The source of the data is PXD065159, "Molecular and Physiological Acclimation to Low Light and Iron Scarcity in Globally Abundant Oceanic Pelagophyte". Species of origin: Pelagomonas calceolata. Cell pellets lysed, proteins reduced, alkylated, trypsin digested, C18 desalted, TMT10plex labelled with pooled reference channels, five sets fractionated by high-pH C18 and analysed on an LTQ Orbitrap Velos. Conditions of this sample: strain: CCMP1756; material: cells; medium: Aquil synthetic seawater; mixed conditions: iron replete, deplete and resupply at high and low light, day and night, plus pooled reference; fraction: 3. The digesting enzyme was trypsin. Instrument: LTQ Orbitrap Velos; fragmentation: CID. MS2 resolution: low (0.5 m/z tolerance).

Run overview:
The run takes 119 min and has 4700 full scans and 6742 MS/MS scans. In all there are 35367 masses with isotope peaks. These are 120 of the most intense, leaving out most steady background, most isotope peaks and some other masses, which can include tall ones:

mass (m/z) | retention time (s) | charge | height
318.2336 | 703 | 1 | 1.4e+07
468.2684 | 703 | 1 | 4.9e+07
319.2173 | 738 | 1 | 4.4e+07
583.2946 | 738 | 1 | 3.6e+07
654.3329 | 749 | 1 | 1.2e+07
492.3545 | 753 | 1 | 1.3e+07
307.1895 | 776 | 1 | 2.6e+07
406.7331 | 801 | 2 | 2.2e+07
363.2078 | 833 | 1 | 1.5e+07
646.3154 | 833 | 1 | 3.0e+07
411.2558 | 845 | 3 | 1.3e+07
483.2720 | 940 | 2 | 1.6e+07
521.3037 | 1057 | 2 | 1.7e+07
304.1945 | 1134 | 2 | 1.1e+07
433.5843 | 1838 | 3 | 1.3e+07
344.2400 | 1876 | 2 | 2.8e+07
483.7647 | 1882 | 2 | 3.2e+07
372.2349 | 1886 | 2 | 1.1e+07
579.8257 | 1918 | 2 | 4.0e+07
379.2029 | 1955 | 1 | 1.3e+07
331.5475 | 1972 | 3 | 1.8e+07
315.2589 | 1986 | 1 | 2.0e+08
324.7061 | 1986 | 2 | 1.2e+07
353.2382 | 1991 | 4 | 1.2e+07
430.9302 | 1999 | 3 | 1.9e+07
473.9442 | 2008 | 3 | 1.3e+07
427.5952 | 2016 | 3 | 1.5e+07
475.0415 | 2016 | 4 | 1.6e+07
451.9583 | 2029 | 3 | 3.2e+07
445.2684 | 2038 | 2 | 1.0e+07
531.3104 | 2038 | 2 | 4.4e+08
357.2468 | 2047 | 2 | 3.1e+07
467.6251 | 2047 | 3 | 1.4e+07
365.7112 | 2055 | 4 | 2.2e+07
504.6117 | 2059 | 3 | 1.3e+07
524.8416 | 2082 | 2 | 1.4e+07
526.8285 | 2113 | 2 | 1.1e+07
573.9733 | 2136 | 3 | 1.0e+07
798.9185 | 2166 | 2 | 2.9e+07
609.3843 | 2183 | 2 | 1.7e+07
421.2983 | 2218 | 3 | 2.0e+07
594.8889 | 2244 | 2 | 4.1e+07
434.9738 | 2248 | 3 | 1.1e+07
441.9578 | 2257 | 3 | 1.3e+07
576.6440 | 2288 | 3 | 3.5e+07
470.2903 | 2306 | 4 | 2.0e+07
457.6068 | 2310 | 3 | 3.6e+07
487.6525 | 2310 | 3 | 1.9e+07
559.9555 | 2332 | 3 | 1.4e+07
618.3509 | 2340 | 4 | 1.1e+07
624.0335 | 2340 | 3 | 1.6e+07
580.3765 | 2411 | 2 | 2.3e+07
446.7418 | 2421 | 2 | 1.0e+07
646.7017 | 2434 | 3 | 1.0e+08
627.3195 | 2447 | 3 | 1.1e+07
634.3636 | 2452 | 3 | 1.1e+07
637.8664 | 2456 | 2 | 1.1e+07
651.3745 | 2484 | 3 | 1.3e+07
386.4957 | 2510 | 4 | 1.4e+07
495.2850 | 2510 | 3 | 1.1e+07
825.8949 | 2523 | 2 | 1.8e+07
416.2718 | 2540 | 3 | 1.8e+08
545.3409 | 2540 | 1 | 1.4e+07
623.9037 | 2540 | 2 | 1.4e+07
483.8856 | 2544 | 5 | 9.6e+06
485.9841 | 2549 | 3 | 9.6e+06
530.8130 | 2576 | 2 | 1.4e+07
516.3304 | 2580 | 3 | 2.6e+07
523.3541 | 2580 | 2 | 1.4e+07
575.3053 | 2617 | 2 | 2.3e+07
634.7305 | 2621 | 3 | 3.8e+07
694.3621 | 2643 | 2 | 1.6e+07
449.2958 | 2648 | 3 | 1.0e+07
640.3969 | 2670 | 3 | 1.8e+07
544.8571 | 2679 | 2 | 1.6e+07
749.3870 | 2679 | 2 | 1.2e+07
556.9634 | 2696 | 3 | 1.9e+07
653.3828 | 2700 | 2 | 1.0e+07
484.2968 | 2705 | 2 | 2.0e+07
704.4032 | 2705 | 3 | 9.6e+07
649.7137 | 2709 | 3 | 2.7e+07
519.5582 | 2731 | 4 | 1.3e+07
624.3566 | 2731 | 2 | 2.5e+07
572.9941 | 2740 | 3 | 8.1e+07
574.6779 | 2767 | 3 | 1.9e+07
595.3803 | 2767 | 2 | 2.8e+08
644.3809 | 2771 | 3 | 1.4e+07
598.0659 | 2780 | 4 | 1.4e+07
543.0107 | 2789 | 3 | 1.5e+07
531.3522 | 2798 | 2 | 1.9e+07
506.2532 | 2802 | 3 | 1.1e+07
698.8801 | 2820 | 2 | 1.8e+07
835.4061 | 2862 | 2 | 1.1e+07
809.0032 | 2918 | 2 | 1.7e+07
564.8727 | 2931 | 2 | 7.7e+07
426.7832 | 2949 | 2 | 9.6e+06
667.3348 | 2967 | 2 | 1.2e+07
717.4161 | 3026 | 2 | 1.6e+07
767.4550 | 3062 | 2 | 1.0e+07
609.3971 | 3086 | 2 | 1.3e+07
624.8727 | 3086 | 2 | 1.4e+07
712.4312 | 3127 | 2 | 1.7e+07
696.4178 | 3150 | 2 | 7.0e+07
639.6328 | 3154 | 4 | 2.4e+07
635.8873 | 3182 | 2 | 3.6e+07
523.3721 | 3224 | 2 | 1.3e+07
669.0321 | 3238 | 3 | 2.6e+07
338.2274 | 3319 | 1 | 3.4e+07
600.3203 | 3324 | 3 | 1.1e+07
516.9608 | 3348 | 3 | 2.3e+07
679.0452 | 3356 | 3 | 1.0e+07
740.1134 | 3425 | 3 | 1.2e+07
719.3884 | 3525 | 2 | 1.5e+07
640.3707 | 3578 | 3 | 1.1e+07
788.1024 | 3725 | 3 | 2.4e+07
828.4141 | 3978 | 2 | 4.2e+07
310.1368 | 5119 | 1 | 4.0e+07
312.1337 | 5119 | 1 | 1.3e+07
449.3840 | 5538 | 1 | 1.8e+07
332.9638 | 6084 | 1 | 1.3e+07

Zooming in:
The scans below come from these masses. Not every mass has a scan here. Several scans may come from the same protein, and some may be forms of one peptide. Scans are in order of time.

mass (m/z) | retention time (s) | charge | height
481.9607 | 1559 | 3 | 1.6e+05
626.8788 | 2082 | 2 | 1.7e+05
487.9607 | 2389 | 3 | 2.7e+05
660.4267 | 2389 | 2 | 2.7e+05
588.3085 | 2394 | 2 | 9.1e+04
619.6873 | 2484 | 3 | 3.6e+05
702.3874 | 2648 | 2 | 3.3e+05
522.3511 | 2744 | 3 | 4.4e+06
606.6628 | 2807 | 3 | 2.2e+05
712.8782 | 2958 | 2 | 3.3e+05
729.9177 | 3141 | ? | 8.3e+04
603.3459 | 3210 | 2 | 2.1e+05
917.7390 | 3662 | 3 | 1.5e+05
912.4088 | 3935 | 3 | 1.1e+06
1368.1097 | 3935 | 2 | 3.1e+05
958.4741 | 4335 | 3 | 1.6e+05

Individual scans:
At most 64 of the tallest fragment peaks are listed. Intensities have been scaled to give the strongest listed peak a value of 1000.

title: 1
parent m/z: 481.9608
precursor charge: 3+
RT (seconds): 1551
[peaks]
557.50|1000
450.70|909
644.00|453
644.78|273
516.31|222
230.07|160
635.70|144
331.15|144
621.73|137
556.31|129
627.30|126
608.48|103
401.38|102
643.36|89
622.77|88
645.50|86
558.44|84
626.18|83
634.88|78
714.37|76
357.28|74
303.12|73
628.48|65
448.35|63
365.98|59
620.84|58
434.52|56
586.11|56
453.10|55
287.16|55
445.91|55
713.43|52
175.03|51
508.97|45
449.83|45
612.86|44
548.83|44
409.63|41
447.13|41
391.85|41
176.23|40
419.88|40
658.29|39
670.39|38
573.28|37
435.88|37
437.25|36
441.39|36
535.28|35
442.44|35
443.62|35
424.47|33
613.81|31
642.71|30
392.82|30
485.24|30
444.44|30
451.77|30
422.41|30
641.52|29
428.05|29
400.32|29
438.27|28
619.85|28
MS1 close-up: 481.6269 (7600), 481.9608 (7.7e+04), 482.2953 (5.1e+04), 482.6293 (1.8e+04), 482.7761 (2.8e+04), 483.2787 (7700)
Annotated peaks:
175.03: y1 +R
557.50: y9²⁺
331.15: b1 +(tmt)-T
485.24: b3 +PG
556.31: b4 +A
627.30: b5 +A
714.37: b6 +S
635.70: b9²⁺ +PTK(tmt)
628.48: b5+i
First choice: (tmt)-TPGAASPTK(tmt)R
Conf.: 99%
Runners-up: none found

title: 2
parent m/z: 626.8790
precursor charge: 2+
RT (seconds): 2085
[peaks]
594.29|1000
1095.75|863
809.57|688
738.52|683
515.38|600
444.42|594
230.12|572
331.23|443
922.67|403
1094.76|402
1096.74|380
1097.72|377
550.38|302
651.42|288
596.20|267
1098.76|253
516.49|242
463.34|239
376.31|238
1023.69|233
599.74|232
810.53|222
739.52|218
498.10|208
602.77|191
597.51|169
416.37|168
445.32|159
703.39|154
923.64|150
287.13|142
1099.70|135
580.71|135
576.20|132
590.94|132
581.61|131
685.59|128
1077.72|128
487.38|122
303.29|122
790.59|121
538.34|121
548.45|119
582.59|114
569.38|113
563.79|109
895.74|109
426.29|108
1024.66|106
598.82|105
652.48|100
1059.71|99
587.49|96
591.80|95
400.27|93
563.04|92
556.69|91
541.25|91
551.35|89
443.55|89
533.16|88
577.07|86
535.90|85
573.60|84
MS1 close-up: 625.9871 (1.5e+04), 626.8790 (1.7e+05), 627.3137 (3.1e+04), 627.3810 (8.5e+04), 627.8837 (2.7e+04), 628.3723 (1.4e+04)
Annotated peaks:
376.31: y1 +K(tmt)
463.34: y2 +S
550.38: y3 +S
651.42: y4 +T
738.52: y5 +S
809.57: y6 +A
922.67: y7 +L
331.23: b1 +(tmt)-T
444.42: b2 +L
515.38: b3 +A
703.39: b5 +ST
790.59: b6 +S
426.29: b2-H2O
303.29: a1
416.37: a2
487.38: a3
516.49: b3+i
551.35: y3+i
652.48: y4+i
739.52: y5+i
810.53: y6+i
923.64: y7+i
First choice: (tmt)-TLASTSSK(tmt)
Conf.: 99%
Runners-up: none found

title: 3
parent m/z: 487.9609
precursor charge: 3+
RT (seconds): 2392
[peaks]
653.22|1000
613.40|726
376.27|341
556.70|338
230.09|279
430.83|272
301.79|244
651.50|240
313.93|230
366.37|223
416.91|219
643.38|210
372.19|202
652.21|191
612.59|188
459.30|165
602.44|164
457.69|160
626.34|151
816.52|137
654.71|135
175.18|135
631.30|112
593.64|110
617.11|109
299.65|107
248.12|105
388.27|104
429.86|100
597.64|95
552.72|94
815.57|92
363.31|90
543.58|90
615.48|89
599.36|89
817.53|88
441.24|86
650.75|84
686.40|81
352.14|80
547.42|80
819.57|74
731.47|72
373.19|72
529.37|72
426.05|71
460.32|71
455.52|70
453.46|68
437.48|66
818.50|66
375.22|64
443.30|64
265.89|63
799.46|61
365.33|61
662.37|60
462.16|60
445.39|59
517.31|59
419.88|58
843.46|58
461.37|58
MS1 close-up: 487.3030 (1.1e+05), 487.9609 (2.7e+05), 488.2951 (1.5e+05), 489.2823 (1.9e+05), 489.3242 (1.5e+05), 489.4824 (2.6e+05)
Annotated peaks:
376.27: y1 +K(tmt)
459.30: a2
301.79: b3²⁺ or y3²⁺
366.37: b4²⁺ or y4²⁺
430.83: b5²⁺ or y5²⁺
602.44: y3 or b3
First choice: (tmt)-TRDEELLK(tmt)
Conf.: 85%
Runners-up: none found

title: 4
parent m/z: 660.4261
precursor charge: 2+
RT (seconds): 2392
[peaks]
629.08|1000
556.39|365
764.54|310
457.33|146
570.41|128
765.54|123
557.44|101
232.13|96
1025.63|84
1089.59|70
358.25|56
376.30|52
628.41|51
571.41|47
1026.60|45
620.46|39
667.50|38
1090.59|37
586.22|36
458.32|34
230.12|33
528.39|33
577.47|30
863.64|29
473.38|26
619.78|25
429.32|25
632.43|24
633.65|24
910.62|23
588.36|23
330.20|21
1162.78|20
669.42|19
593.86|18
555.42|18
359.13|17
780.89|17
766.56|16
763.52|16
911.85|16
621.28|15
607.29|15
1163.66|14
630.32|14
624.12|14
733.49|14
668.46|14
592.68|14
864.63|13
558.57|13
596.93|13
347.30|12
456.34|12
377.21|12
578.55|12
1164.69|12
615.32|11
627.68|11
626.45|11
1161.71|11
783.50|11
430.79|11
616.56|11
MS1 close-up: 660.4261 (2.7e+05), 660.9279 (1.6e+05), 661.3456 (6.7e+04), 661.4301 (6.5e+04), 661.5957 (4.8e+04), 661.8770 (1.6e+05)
Annotated peaks:
376.30: y1 +K(tmt)
473.38: y2 +P
570.41: y3 +P
667.50: y4 +P
764.54: y5 +P
863.64: y6 +V
457.33: b2 +(tmt)-QV
556.39: b3 +V
330.20: a1
429.32: a2
528.39: a3
377.21: y1+i
458.32: b2+i
557.44: b3+i
571.41: y3+i
668.46: y4+i
765.54: y5+i
864.63: y6+i
First choice: (tmt)-QVVPPPPK(tmt)
Conf.: 99%
Runners-up: none found

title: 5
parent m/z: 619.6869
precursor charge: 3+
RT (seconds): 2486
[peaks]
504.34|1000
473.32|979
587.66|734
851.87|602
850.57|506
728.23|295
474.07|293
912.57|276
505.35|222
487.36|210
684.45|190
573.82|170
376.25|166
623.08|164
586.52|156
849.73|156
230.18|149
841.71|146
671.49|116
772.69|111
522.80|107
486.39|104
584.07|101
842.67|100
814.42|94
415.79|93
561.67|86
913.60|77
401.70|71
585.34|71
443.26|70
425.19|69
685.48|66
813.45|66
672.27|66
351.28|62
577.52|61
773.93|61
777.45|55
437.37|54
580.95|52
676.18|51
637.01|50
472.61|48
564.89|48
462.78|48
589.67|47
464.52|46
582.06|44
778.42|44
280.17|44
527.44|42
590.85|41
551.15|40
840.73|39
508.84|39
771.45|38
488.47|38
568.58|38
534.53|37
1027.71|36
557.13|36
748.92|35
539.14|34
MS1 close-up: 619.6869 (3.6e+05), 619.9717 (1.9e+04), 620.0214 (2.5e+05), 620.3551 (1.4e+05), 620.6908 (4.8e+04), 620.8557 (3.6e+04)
Annotated peaks:
684.45: y6
912.57: y8 +VE
415.79: b3²⁺ +(tmt)-K(tmt)NE
473.32: b4²⁺ +D
522.80: b5²⁺ +V
623.08: b7²⁺ +EA
671.49: b8²⁺ +P
728.23: b9²⁺ +L
777.45: b10²⁺ +V
587.66: b6²⁺ or b1
685.48: y6+i
913.60: y8+i
First choice: (tmt)-K(tmt)NEDVEAPLVER
Conf.: 99%
Runners-up: none found

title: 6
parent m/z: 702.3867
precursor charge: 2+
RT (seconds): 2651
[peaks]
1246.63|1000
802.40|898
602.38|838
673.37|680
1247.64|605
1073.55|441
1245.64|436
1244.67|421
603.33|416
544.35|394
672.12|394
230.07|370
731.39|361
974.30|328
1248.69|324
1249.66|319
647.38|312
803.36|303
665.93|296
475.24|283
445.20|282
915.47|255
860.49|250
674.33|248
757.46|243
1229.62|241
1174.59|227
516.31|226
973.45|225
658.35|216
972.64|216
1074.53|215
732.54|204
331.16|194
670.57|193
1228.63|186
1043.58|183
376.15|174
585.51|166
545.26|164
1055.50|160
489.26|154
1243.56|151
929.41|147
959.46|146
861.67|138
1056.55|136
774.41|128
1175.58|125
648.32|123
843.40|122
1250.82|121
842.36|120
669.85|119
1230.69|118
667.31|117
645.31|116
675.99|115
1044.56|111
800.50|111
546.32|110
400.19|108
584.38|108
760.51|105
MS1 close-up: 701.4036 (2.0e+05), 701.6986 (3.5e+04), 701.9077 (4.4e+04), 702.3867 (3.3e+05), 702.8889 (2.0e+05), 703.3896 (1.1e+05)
Annotated peaks:
489.26: y5
602.38: y6 +L
731.39: y7 +E
860.49: y8 +E
959.46: y9 +V
1073.55: y10 +N
445.20: b2 +(tmt)-TN
544.35: b3 +V
673.37: b4 +E
802.40: b5 +E
915.47: b6 +L
972.64: b7 +G
1229.62: b10 +TVG
584.38: y6-H2O
843.40: y8-NH3
516.31: a3
645.31: a4
774.41: a5
331.16: y3 or b1
1055.50: b8-H2O or y10-H2O
545.26: b3+i
603.33: y6+i
674.33: b4+i
732.54: y7+i
803.36: b5+i
861.67: y8+i
1074.53: y10+i
1230.69: b10+i
First choice: (tmt)-TNVEELGTVGR
Conf.: 99%
Runners-up: none found

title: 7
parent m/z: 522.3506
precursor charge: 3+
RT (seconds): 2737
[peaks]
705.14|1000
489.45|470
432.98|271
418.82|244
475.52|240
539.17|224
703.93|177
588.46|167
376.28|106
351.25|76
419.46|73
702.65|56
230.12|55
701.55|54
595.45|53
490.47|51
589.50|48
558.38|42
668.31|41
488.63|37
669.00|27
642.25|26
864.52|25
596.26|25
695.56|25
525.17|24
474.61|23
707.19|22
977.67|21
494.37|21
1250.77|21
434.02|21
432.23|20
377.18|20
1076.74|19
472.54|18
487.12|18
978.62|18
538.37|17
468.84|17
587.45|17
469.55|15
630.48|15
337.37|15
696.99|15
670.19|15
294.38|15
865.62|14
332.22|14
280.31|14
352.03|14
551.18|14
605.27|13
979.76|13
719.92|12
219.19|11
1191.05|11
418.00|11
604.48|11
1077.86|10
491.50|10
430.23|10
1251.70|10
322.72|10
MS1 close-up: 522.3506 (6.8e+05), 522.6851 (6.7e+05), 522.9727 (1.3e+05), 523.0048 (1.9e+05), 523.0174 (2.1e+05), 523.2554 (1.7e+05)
Annotated peaks:
376.28: y1 +K(tmt)
588.46: y3 +VI
977.67: b5
1076.74: b6 +V
539.17: b6²⁺
595.45: b7²⁺ +I
432.98: y5²⁺ or b4²⁺
489.45: y2 or b5²⁺
377.18: y1+i
589.50: y3+i
1077.86: b6+i
First choice: (tmt)-K(tmt)GGYIVIK(tmt)
Conf.: 99%
Runners-up: none found

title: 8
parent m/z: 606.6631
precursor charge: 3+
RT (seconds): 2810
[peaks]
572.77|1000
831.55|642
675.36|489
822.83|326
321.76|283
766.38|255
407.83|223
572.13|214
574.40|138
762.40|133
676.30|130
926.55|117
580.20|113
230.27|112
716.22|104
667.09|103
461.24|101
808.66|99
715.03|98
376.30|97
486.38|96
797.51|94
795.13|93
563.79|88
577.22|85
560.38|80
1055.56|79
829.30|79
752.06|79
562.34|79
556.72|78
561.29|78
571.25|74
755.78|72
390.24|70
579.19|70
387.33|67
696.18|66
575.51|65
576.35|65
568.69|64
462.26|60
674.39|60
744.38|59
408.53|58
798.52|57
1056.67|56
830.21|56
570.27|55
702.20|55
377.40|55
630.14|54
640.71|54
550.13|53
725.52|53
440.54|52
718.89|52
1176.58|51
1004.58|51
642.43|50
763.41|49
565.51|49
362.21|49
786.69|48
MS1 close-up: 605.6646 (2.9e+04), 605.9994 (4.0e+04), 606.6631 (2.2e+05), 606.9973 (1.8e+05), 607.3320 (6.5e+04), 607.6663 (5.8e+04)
Annotated peaks:
387.33: y3 +VLR
486.38: y4 +V
642.43: y5 +R
321.76: y5²⁺
407.83: y7²⁺ +GD
572.77: y10²⁺ +SIE
630.14: y11²⁺ +D
715.03: y13²⁺ +AV
390.24: b1 +(tmt)-C(cam)
461.24: b2 +A
560.38: b3 +V
675.36: b4 +D
762.40: b5 +S
1004.58: b7 +IE
1176.58: b9 +GD
667.09: b10²⁺ +R
716.22: b11²⁺ +V
766.38: b12²⁺ +V
822.83: b13²⁺ +L
797.51: y7-NH3
926.55: y8-NH3
744.38: b5-H2O
362.21: a1
563.79: y10-NH3²⁺ or y10-H2O²⁺
676.30: b4+i
763.41: b5+i
798.52: y7-NH3+i
First choice: (tmt)-C(cam)AVDSIEGDRVVLR
Conf.: 99%
Runners-up: none found

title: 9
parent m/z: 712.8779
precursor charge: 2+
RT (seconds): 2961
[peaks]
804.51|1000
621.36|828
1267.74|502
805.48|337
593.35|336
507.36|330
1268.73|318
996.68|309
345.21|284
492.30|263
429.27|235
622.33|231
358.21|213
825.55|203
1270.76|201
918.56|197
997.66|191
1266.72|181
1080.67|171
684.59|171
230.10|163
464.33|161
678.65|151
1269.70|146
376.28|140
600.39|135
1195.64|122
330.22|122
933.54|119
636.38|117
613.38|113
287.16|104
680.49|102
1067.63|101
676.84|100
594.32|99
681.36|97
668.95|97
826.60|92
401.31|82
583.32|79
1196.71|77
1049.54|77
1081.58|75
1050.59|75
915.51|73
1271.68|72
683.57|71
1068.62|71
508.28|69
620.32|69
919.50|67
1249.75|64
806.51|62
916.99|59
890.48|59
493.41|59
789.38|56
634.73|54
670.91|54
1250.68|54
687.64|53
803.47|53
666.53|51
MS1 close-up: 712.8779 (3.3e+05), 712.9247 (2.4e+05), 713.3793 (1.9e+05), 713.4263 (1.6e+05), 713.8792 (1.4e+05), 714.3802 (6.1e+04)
Annotated peaks:
376.28: y1 +K(tmt)
507.36: y2 +M
636.38: y3 +E
804.51: y5 +PA
933.54: y6 +E
1080.67: y7 +F
345.21: b1 +(tmt)-D
492.30: b2 +F
621.36: b3 +E
789.38: b5 +PA
918.56: b6 +E
1049.54: b7 +M
358.21: y1-H2O
915.51: y6-H2O
464.33: a2
593.35: a3
890.48: a6
493.41: b2+i
508.28: y2+i
622.33: b3+i
805.48: y5+i
919.50: b6+i
1081.58: y7+i
First choice: (tmt)-DFEPAEMK(tmt)
Conf.: 99%
Runners-up: none found

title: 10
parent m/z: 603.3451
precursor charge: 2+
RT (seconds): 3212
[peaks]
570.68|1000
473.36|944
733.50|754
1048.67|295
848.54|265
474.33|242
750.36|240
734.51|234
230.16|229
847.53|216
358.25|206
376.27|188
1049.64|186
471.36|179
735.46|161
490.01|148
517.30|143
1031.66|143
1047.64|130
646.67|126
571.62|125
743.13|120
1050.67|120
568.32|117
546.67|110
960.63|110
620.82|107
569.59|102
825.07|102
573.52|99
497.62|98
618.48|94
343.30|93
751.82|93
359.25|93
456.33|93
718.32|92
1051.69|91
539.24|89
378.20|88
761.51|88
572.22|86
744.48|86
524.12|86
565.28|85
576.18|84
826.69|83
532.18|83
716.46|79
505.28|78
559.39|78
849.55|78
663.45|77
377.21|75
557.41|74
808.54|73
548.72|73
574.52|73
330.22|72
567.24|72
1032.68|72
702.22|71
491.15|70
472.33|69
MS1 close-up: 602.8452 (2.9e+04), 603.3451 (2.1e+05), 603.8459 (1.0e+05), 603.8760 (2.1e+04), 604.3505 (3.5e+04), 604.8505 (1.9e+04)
Annotated peaks:
473.36: y4
735.46: y6 +FD
848.54: y7 +L
358.25: b1 +(tmt)-Q
471.36: b2 +L
618.48: b3 +F
733.50: b4 +D
847.53: b5 +N
960.63: b6 +I
1031.66: b7 +A
456.33: y4-NH3
716.46: b4-NH3
330.22: a1
472.33: b2+i
474.33: y4+i
734.51: b4+i
849.55: y7+i
1032.68: b7+i
First choice: (tmt)-QLFDNIAR
Conf.: 99%
Runners-up: none found

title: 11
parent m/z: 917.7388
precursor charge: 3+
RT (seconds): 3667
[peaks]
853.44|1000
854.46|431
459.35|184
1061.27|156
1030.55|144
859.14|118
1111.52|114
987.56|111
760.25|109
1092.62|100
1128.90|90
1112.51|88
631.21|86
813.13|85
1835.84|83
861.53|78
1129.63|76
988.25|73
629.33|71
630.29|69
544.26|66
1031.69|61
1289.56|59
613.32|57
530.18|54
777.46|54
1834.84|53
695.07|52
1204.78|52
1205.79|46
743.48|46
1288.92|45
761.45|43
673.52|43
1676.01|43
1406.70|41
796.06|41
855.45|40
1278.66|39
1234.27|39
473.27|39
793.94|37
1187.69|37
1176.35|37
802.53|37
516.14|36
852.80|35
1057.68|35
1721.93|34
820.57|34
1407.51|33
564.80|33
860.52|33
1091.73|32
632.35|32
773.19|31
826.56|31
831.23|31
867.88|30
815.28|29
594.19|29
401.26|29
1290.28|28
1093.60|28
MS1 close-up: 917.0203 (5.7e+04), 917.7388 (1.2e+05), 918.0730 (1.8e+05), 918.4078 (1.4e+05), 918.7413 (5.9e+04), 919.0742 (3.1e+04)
Annotated peaks:
473.27: y4
544.26: y5 +A
459.35: y8²⁺ +PM(ox)E
1030.55: y9 +I
1129.63: y10 +V
987.56: y19²⁺
1061.27: y20²⁺ +F
1111.52: y21²⁺ +T
1176.35: y22²⁺ +E
401.26: b4
530.18: b5 +E
631.21: b6 +T
1092.62: b10
861.53: b17²⁺
1834.84: b18 +I
613.32: b6-H2O
760.25: b7-H2O
632.35: b6+i
761.45: b7-H2O+i
1031.69: y9+i
1093.60: b10+i
First choice: (ac)-GDADETFENADAGASEVIPM(ox)EAGQIR
Conf.: 99%
Runners-up: none found

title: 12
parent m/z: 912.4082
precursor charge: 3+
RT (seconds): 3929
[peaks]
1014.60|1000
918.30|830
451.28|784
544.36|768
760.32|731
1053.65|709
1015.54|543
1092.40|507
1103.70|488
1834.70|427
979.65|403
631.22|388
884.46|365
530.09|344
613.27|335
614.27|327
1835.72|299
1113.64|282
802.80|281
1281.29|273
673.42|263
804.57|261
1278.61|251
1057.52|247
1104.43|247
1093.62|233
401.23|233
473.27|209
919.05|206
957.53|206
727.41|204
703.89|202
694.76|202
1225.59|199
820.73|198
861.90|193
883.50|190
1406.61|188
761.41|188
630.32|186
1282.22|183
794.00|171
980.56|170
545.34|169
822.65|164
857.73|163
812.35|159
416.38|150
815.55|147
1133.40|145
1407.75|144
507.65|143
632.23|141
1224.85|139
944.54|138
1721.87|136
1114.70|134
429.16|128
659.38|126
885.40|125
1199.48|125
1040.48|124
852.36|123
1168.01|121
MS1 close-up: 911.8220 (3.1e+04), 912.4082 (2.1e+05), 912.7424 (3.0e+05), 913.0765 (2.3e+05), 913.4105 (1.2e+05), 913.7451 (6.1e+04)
Relative to scan 11, the neutral mass is about 15.99 Da lighter. Shared peaks include scan 11's b4, b5, b6, b10, b18, y4 and y5. Moved by the same mass, divided by the ion's charge: scan 11's y8²⁺ to 451.28, y9 to 1014.60, y10 to 1113.64, y19²⁺ to 979.65, y21²⁺ to 1103.70.
Annotated peaks:
416.38: y3 +QIR
473.27: y4 +G
544.36: y5 +A
673.42: y6 +E
804.57: y7 +M
451.28: y8²⁺ +P
1014.60: y9 +I
1113.64: y10 +V
822.65: y16²⁺
979.65: y19²⁺ +ENA
1103.70: y21²⁺ +TF
1168.01: y22²⁺ +E
1225.59: y23²⁺ +D
401.23: b4
530.09: b5 +E
631.22: b6 +T
1092.40: b10
1278.61: b12 +DA
1406.61: b14 +GA
703.89: b14²⁺
1834.70: b18
918.30: b18²⁺
1281.29: b25²⁺
883.50: y8-H2O
884.46: y8-NH3
613.27: b6-H2O
760.32: b7-H2O
659.38: b13-H2O²⁺
694.76: b14-H2O²⁺
802.80: b16-H2O²⁺
852.36: b17-H2O²⁺
957.53: b19-H2O²⁺
545.34: y5+i
632.23: b6+i
761.41: b7-H2O+i
885.40: y8-NH3+i
1015.54: y9+i
1114.70: y10+i
1407.75: b14+i
1835.72: b18+i
First choice: (ac)-GDADETFENADAGASEVIPMEAGQIR
Conf.: 99%
Runners-up: none found

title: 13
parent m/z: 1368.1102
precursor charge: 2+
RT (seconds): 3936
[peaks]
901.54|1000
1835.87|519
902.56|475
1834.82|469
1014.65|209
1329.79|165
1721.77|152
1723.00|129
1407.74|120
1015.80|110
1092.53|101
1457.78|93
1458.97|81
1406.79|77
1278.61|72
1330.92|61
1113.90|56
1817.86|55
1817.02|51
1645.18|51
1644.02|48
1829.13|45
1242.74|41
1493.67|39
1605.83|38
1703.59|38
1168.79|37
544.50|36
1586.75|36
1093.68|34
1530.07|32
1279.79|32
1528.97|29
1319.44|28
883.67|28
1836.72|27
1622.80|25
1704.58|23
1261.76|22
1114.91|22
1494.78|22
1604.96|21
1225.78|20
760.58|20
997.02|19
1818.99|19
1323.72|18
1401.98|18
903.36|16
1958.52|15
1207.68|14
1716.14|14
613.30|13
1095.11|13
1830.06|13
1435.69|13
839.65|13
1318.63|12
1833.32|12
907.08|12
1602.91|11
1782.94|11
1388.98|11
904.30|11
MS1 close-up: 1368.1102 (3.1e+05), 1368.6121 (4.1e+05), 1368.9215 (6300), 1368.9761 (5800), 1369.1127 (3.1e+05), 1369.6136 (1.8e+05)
The same neutral mass as scan 12, at another charge and at about the same time. The peaks in common include scan 12's b10, b12, b14, b18, y5, y9 and y10.
Annotated peaks:
544.50: y5
901.54: y8 +PME
1014.65: y9 +I
1113.90: y10 +V
1242.74: y11 +E
1329.79: y12 +S
1457.78: y14 +GA
1528.97: y15 +A
1644.02: y16 +D
1829.13: y18 +NA
1092.53: b10
1278.61: b12 +DA
1406.79: b14 +GA
1493.67: b15 +S
1622.80: b16 +E
1721.77: b17 +V
1834.82: b18 +I
883.67: y8-H2O
613.30: b6-H2O
1605.83: b16-NH3
902.56: y8+i
1015.80: y9+i
1093.68: b10+i
1114.91: y10+i
1279.79: b12+i
1330.92: y12+i
1458.97: y14+i
1494.78: b15+i
1530.07: y15+i
1645.18: y16+i
1830.06: y18+i
1835.87: b18+i
First choice: (ac)-GDADETFENADAGASEVIPMEAGQIR
Conf.: 90%
Runners-up: none found

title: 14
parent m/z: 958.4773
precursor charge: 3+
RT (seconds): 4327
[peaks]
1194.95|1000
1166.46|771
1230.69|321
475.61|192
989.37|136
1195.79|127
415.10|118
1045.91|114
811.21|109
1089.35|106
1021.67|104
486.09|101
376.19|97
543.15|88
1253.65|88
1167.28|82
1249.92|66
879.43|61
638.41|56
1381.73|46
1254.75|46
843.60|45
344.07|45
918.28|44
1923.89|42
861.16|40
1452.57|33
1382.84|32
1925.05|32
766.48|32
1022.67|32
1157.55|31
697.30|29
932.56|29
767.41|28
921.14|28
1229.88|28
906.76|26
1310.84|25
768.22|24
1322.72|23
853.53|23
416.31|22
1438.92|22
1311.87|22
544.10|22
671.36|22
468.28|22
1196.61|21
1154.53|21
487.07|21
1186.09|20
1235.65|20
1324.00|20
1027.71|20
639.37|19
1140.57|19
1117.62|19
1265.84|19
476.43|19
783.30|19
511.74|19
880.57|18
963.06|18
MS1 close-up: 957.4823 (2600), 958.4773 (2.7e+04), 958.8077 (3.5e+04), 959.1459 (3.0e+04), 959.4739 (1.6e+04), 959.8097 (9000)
Annotated peaks:
376.19: y1 +K(tmt)
638.41: y3 +YV
766.48: y4 +Q
853.53: y5 +S
1021.67: y7 +AP
1322.72: y10 +DDA
811.21: y14²⁺
989.37: y18²⁺
1089.35: y20²⁺ +SL
1166.46: y22²⁺ +PG
1194.95: y23²⁺ +G
344.07: b3 +(ac)-ADD
415.10: b4 +A
486.09: b5 +A
543.15: b6 +G
697.30: b8 +PG
1154.53: b13
1253.65: b14 +V
1381.73: b16 +GA
1452.57: b17 +A
1923.89: b22
1249.92: b27²⁺
932.56: y6-H2O
468.28: b5-H2O
879.43: b10-H2O
1235.65: b14-H2O
475.61: y2 or y6²⁺
1045.91: y19²⁺ or b24-H2O²⁺
487.07: b5+i
544.10: b6+i
639.37: y3+i
880.57: b10-H2O+i
1022.67: y7+i
1254.75: b14+i
1382.84: b16+i
1925.05: b22+i
First choice: (ac)-ADDAAGPGSLADAVGAAVDDAAPSQYVK(tmt)
Conf.: 90%
Runners-up: none found

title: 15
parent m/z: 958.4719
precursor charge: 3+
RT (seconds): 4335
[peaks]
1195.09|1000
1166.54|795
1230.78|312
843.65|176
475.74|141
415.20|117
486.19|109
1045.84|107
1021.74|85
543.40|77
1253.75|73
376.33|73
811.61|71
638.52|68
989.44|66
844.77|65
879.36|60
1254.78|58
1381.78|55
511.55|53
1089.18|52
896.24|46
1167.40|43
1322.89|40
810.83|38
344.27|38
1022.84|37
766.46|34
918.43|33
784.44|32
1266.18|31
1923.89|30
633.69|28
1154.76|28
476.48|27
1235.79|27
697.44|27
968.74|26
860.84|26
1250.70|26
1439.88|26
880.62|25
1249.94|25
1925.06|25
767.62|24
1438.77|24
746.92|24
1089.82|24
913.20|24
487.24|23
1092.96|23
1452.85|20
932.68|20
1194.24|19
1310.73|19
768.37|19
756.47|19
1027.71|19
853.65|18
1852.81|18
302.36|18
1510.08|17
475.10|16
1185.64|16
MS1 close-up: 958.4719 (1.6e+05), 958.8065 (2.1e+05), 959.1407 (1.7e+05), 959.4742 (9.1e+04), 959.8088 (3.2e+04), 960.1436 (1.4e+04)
Same precursor as scan 14 and at about the same time. The peaks in common include that scan's y3, y5, y7, y10, y18²⁺, y20²⁺, y22²⁺ and y23²⁺.
Annotated peaks:
376.33: y1 +K(tmt)
638.52: y3 +YV
853.65: y5 +SQ
1021.74: y7 +AP
511.55: y7²⁺
1092.96: y8 +A
1322.89: y10 +DD
860.84: y15²⁺
896.24: y16²⁺ +A
989.44: y18²⁺ +AD
1089.18: y20²⁺ +SL
1166.54: y22²⁺ +PG
1195.09: y23²⁺ +G
344.27: b3 +(ac)-ADD
415.20: b4 +A
486.19: b5 +A
543.40: b6 +G
697.44: b8 +PG
784.44: b9 +S
968.74: b11 +LA
1154.76: b13 +DA
1253.75: b14 +V
1310.73: b15 +G
1381.78: b16 +A
1452.85: b17 +A
1923.89: b22
1249.94: b27²⁺
932.68: y6-H2O
1235.79: b14-H2O
475.74: y2 or y6²⁺
1045.84: y19²⁺ or b24-H2O²⁺
487.24: b5+i
1022.84: y7+i
1254.78: b14+i
1925.06: b22+i
First choice: (ac)-ADDAAGPGSLADAVGAAVDDAAPSQYVK(tmt)
Conf.: 99%
Runners-up: none found

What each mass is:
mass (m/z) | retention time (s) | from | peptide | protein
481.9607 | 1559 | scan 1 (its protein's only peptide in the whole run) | (tmt)-TPGAASPTK(tmt)R | inosine/xanthosine triphosphatase (A0A8J2SUX5) (rests on one peptide)
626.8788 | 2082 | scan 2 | (tmt)-TLASTSSK(tmt) | Palmitoyltransferase (A0A7S3ZVY3)
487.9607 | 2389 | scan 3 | (tmt)-TRDEELLK(tmt) | THUMP domain-containing protein (A0A8J2SKA3)
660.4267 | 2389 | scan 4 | (tmt)-QVVPPPPK(tmt) | THUMP domain-containing protein (A0A8J2SKA3)
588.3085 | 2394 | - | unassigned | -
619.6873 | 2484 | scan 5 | (tmt)-K(tmt)NEDVEAPLVER | Palmitoyltransferase (A0A7S3ZVY3)
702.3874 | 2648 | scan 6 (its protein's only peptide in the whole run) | (tmt)-TNVEELGTVGR | Uncharacterized protein (A0A8J2WY22) (rests on one peptide)
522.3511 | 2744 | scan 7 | (tmt)-K(tmt)GGYIVIK(tmt) | Eukaryotic translation initiation factor 5A (A0A8J2SNG6)
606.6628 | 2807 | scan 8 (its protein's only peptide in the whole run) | (tmt)-C(cam)AVDSIEGDRVVLR | S1 motif domain-containing protein (A0A8J2WTT4) (rests on one peptide)
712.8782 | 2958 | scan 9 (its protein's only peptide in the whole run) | (tmt)-DFEPAEMK(tmt) | histidine--tRNA ligase (A0A8J2S4E3) (rests on one peptide)
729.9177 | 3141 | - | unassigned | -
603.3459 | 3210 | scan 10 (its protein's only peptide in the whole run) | (tmt)-QLFDNIAR | RAP domain-containing protein (A0A7S3ZQ87) (rests on one peptide)
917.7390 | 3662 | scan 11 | (ac)-GDADETFENADAGASEVIPM(ox)EAGQIR | Eukaryotic translation initiation factor 5A (A0A8J2SNG6)
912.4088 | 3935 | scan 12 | (ac)-GDADETFENADAGASEVIPMEAGQIR | Eukaryotic translation initiation factor 5A (A0A8J2SNG6)
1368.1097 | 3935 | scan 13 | (ac)-GDADETFENADAGASEVIPMEAGQIR | Eukaryotic translation initiation factor 5A (A0A8J2SNG6)
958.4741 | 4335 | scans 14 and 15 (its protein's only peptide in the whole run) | (ac)-ADDAAGPGSLADAVGAAVDDAAPSQYVK(tmt) | Elongin-C (A0A6U1KLA4) (rests on one peptide)

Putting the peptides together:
- Scans 2 and 5: 2 peptides of Palmitoyltransferase (PCAL00307_LOCUS10880, A0A7S3ZVY3). These scans cover residues 258-265 and 274-285 of its 633 residues.
- Scans 3 and 4: 2 peptides of THUMP domain-containing protein (PECAL_2P16200, A0A8J2SKA3). These scans cover residues 202-209 and 303-310 of its 314 residues.
- Scans 7, 11, 12 and 13: 2 peptides of Eukaryotic translation initiation factor 5A (PECAL_3P04850, A0A8J2SNG6). These scans cover residues 2-35 of its 158 residues.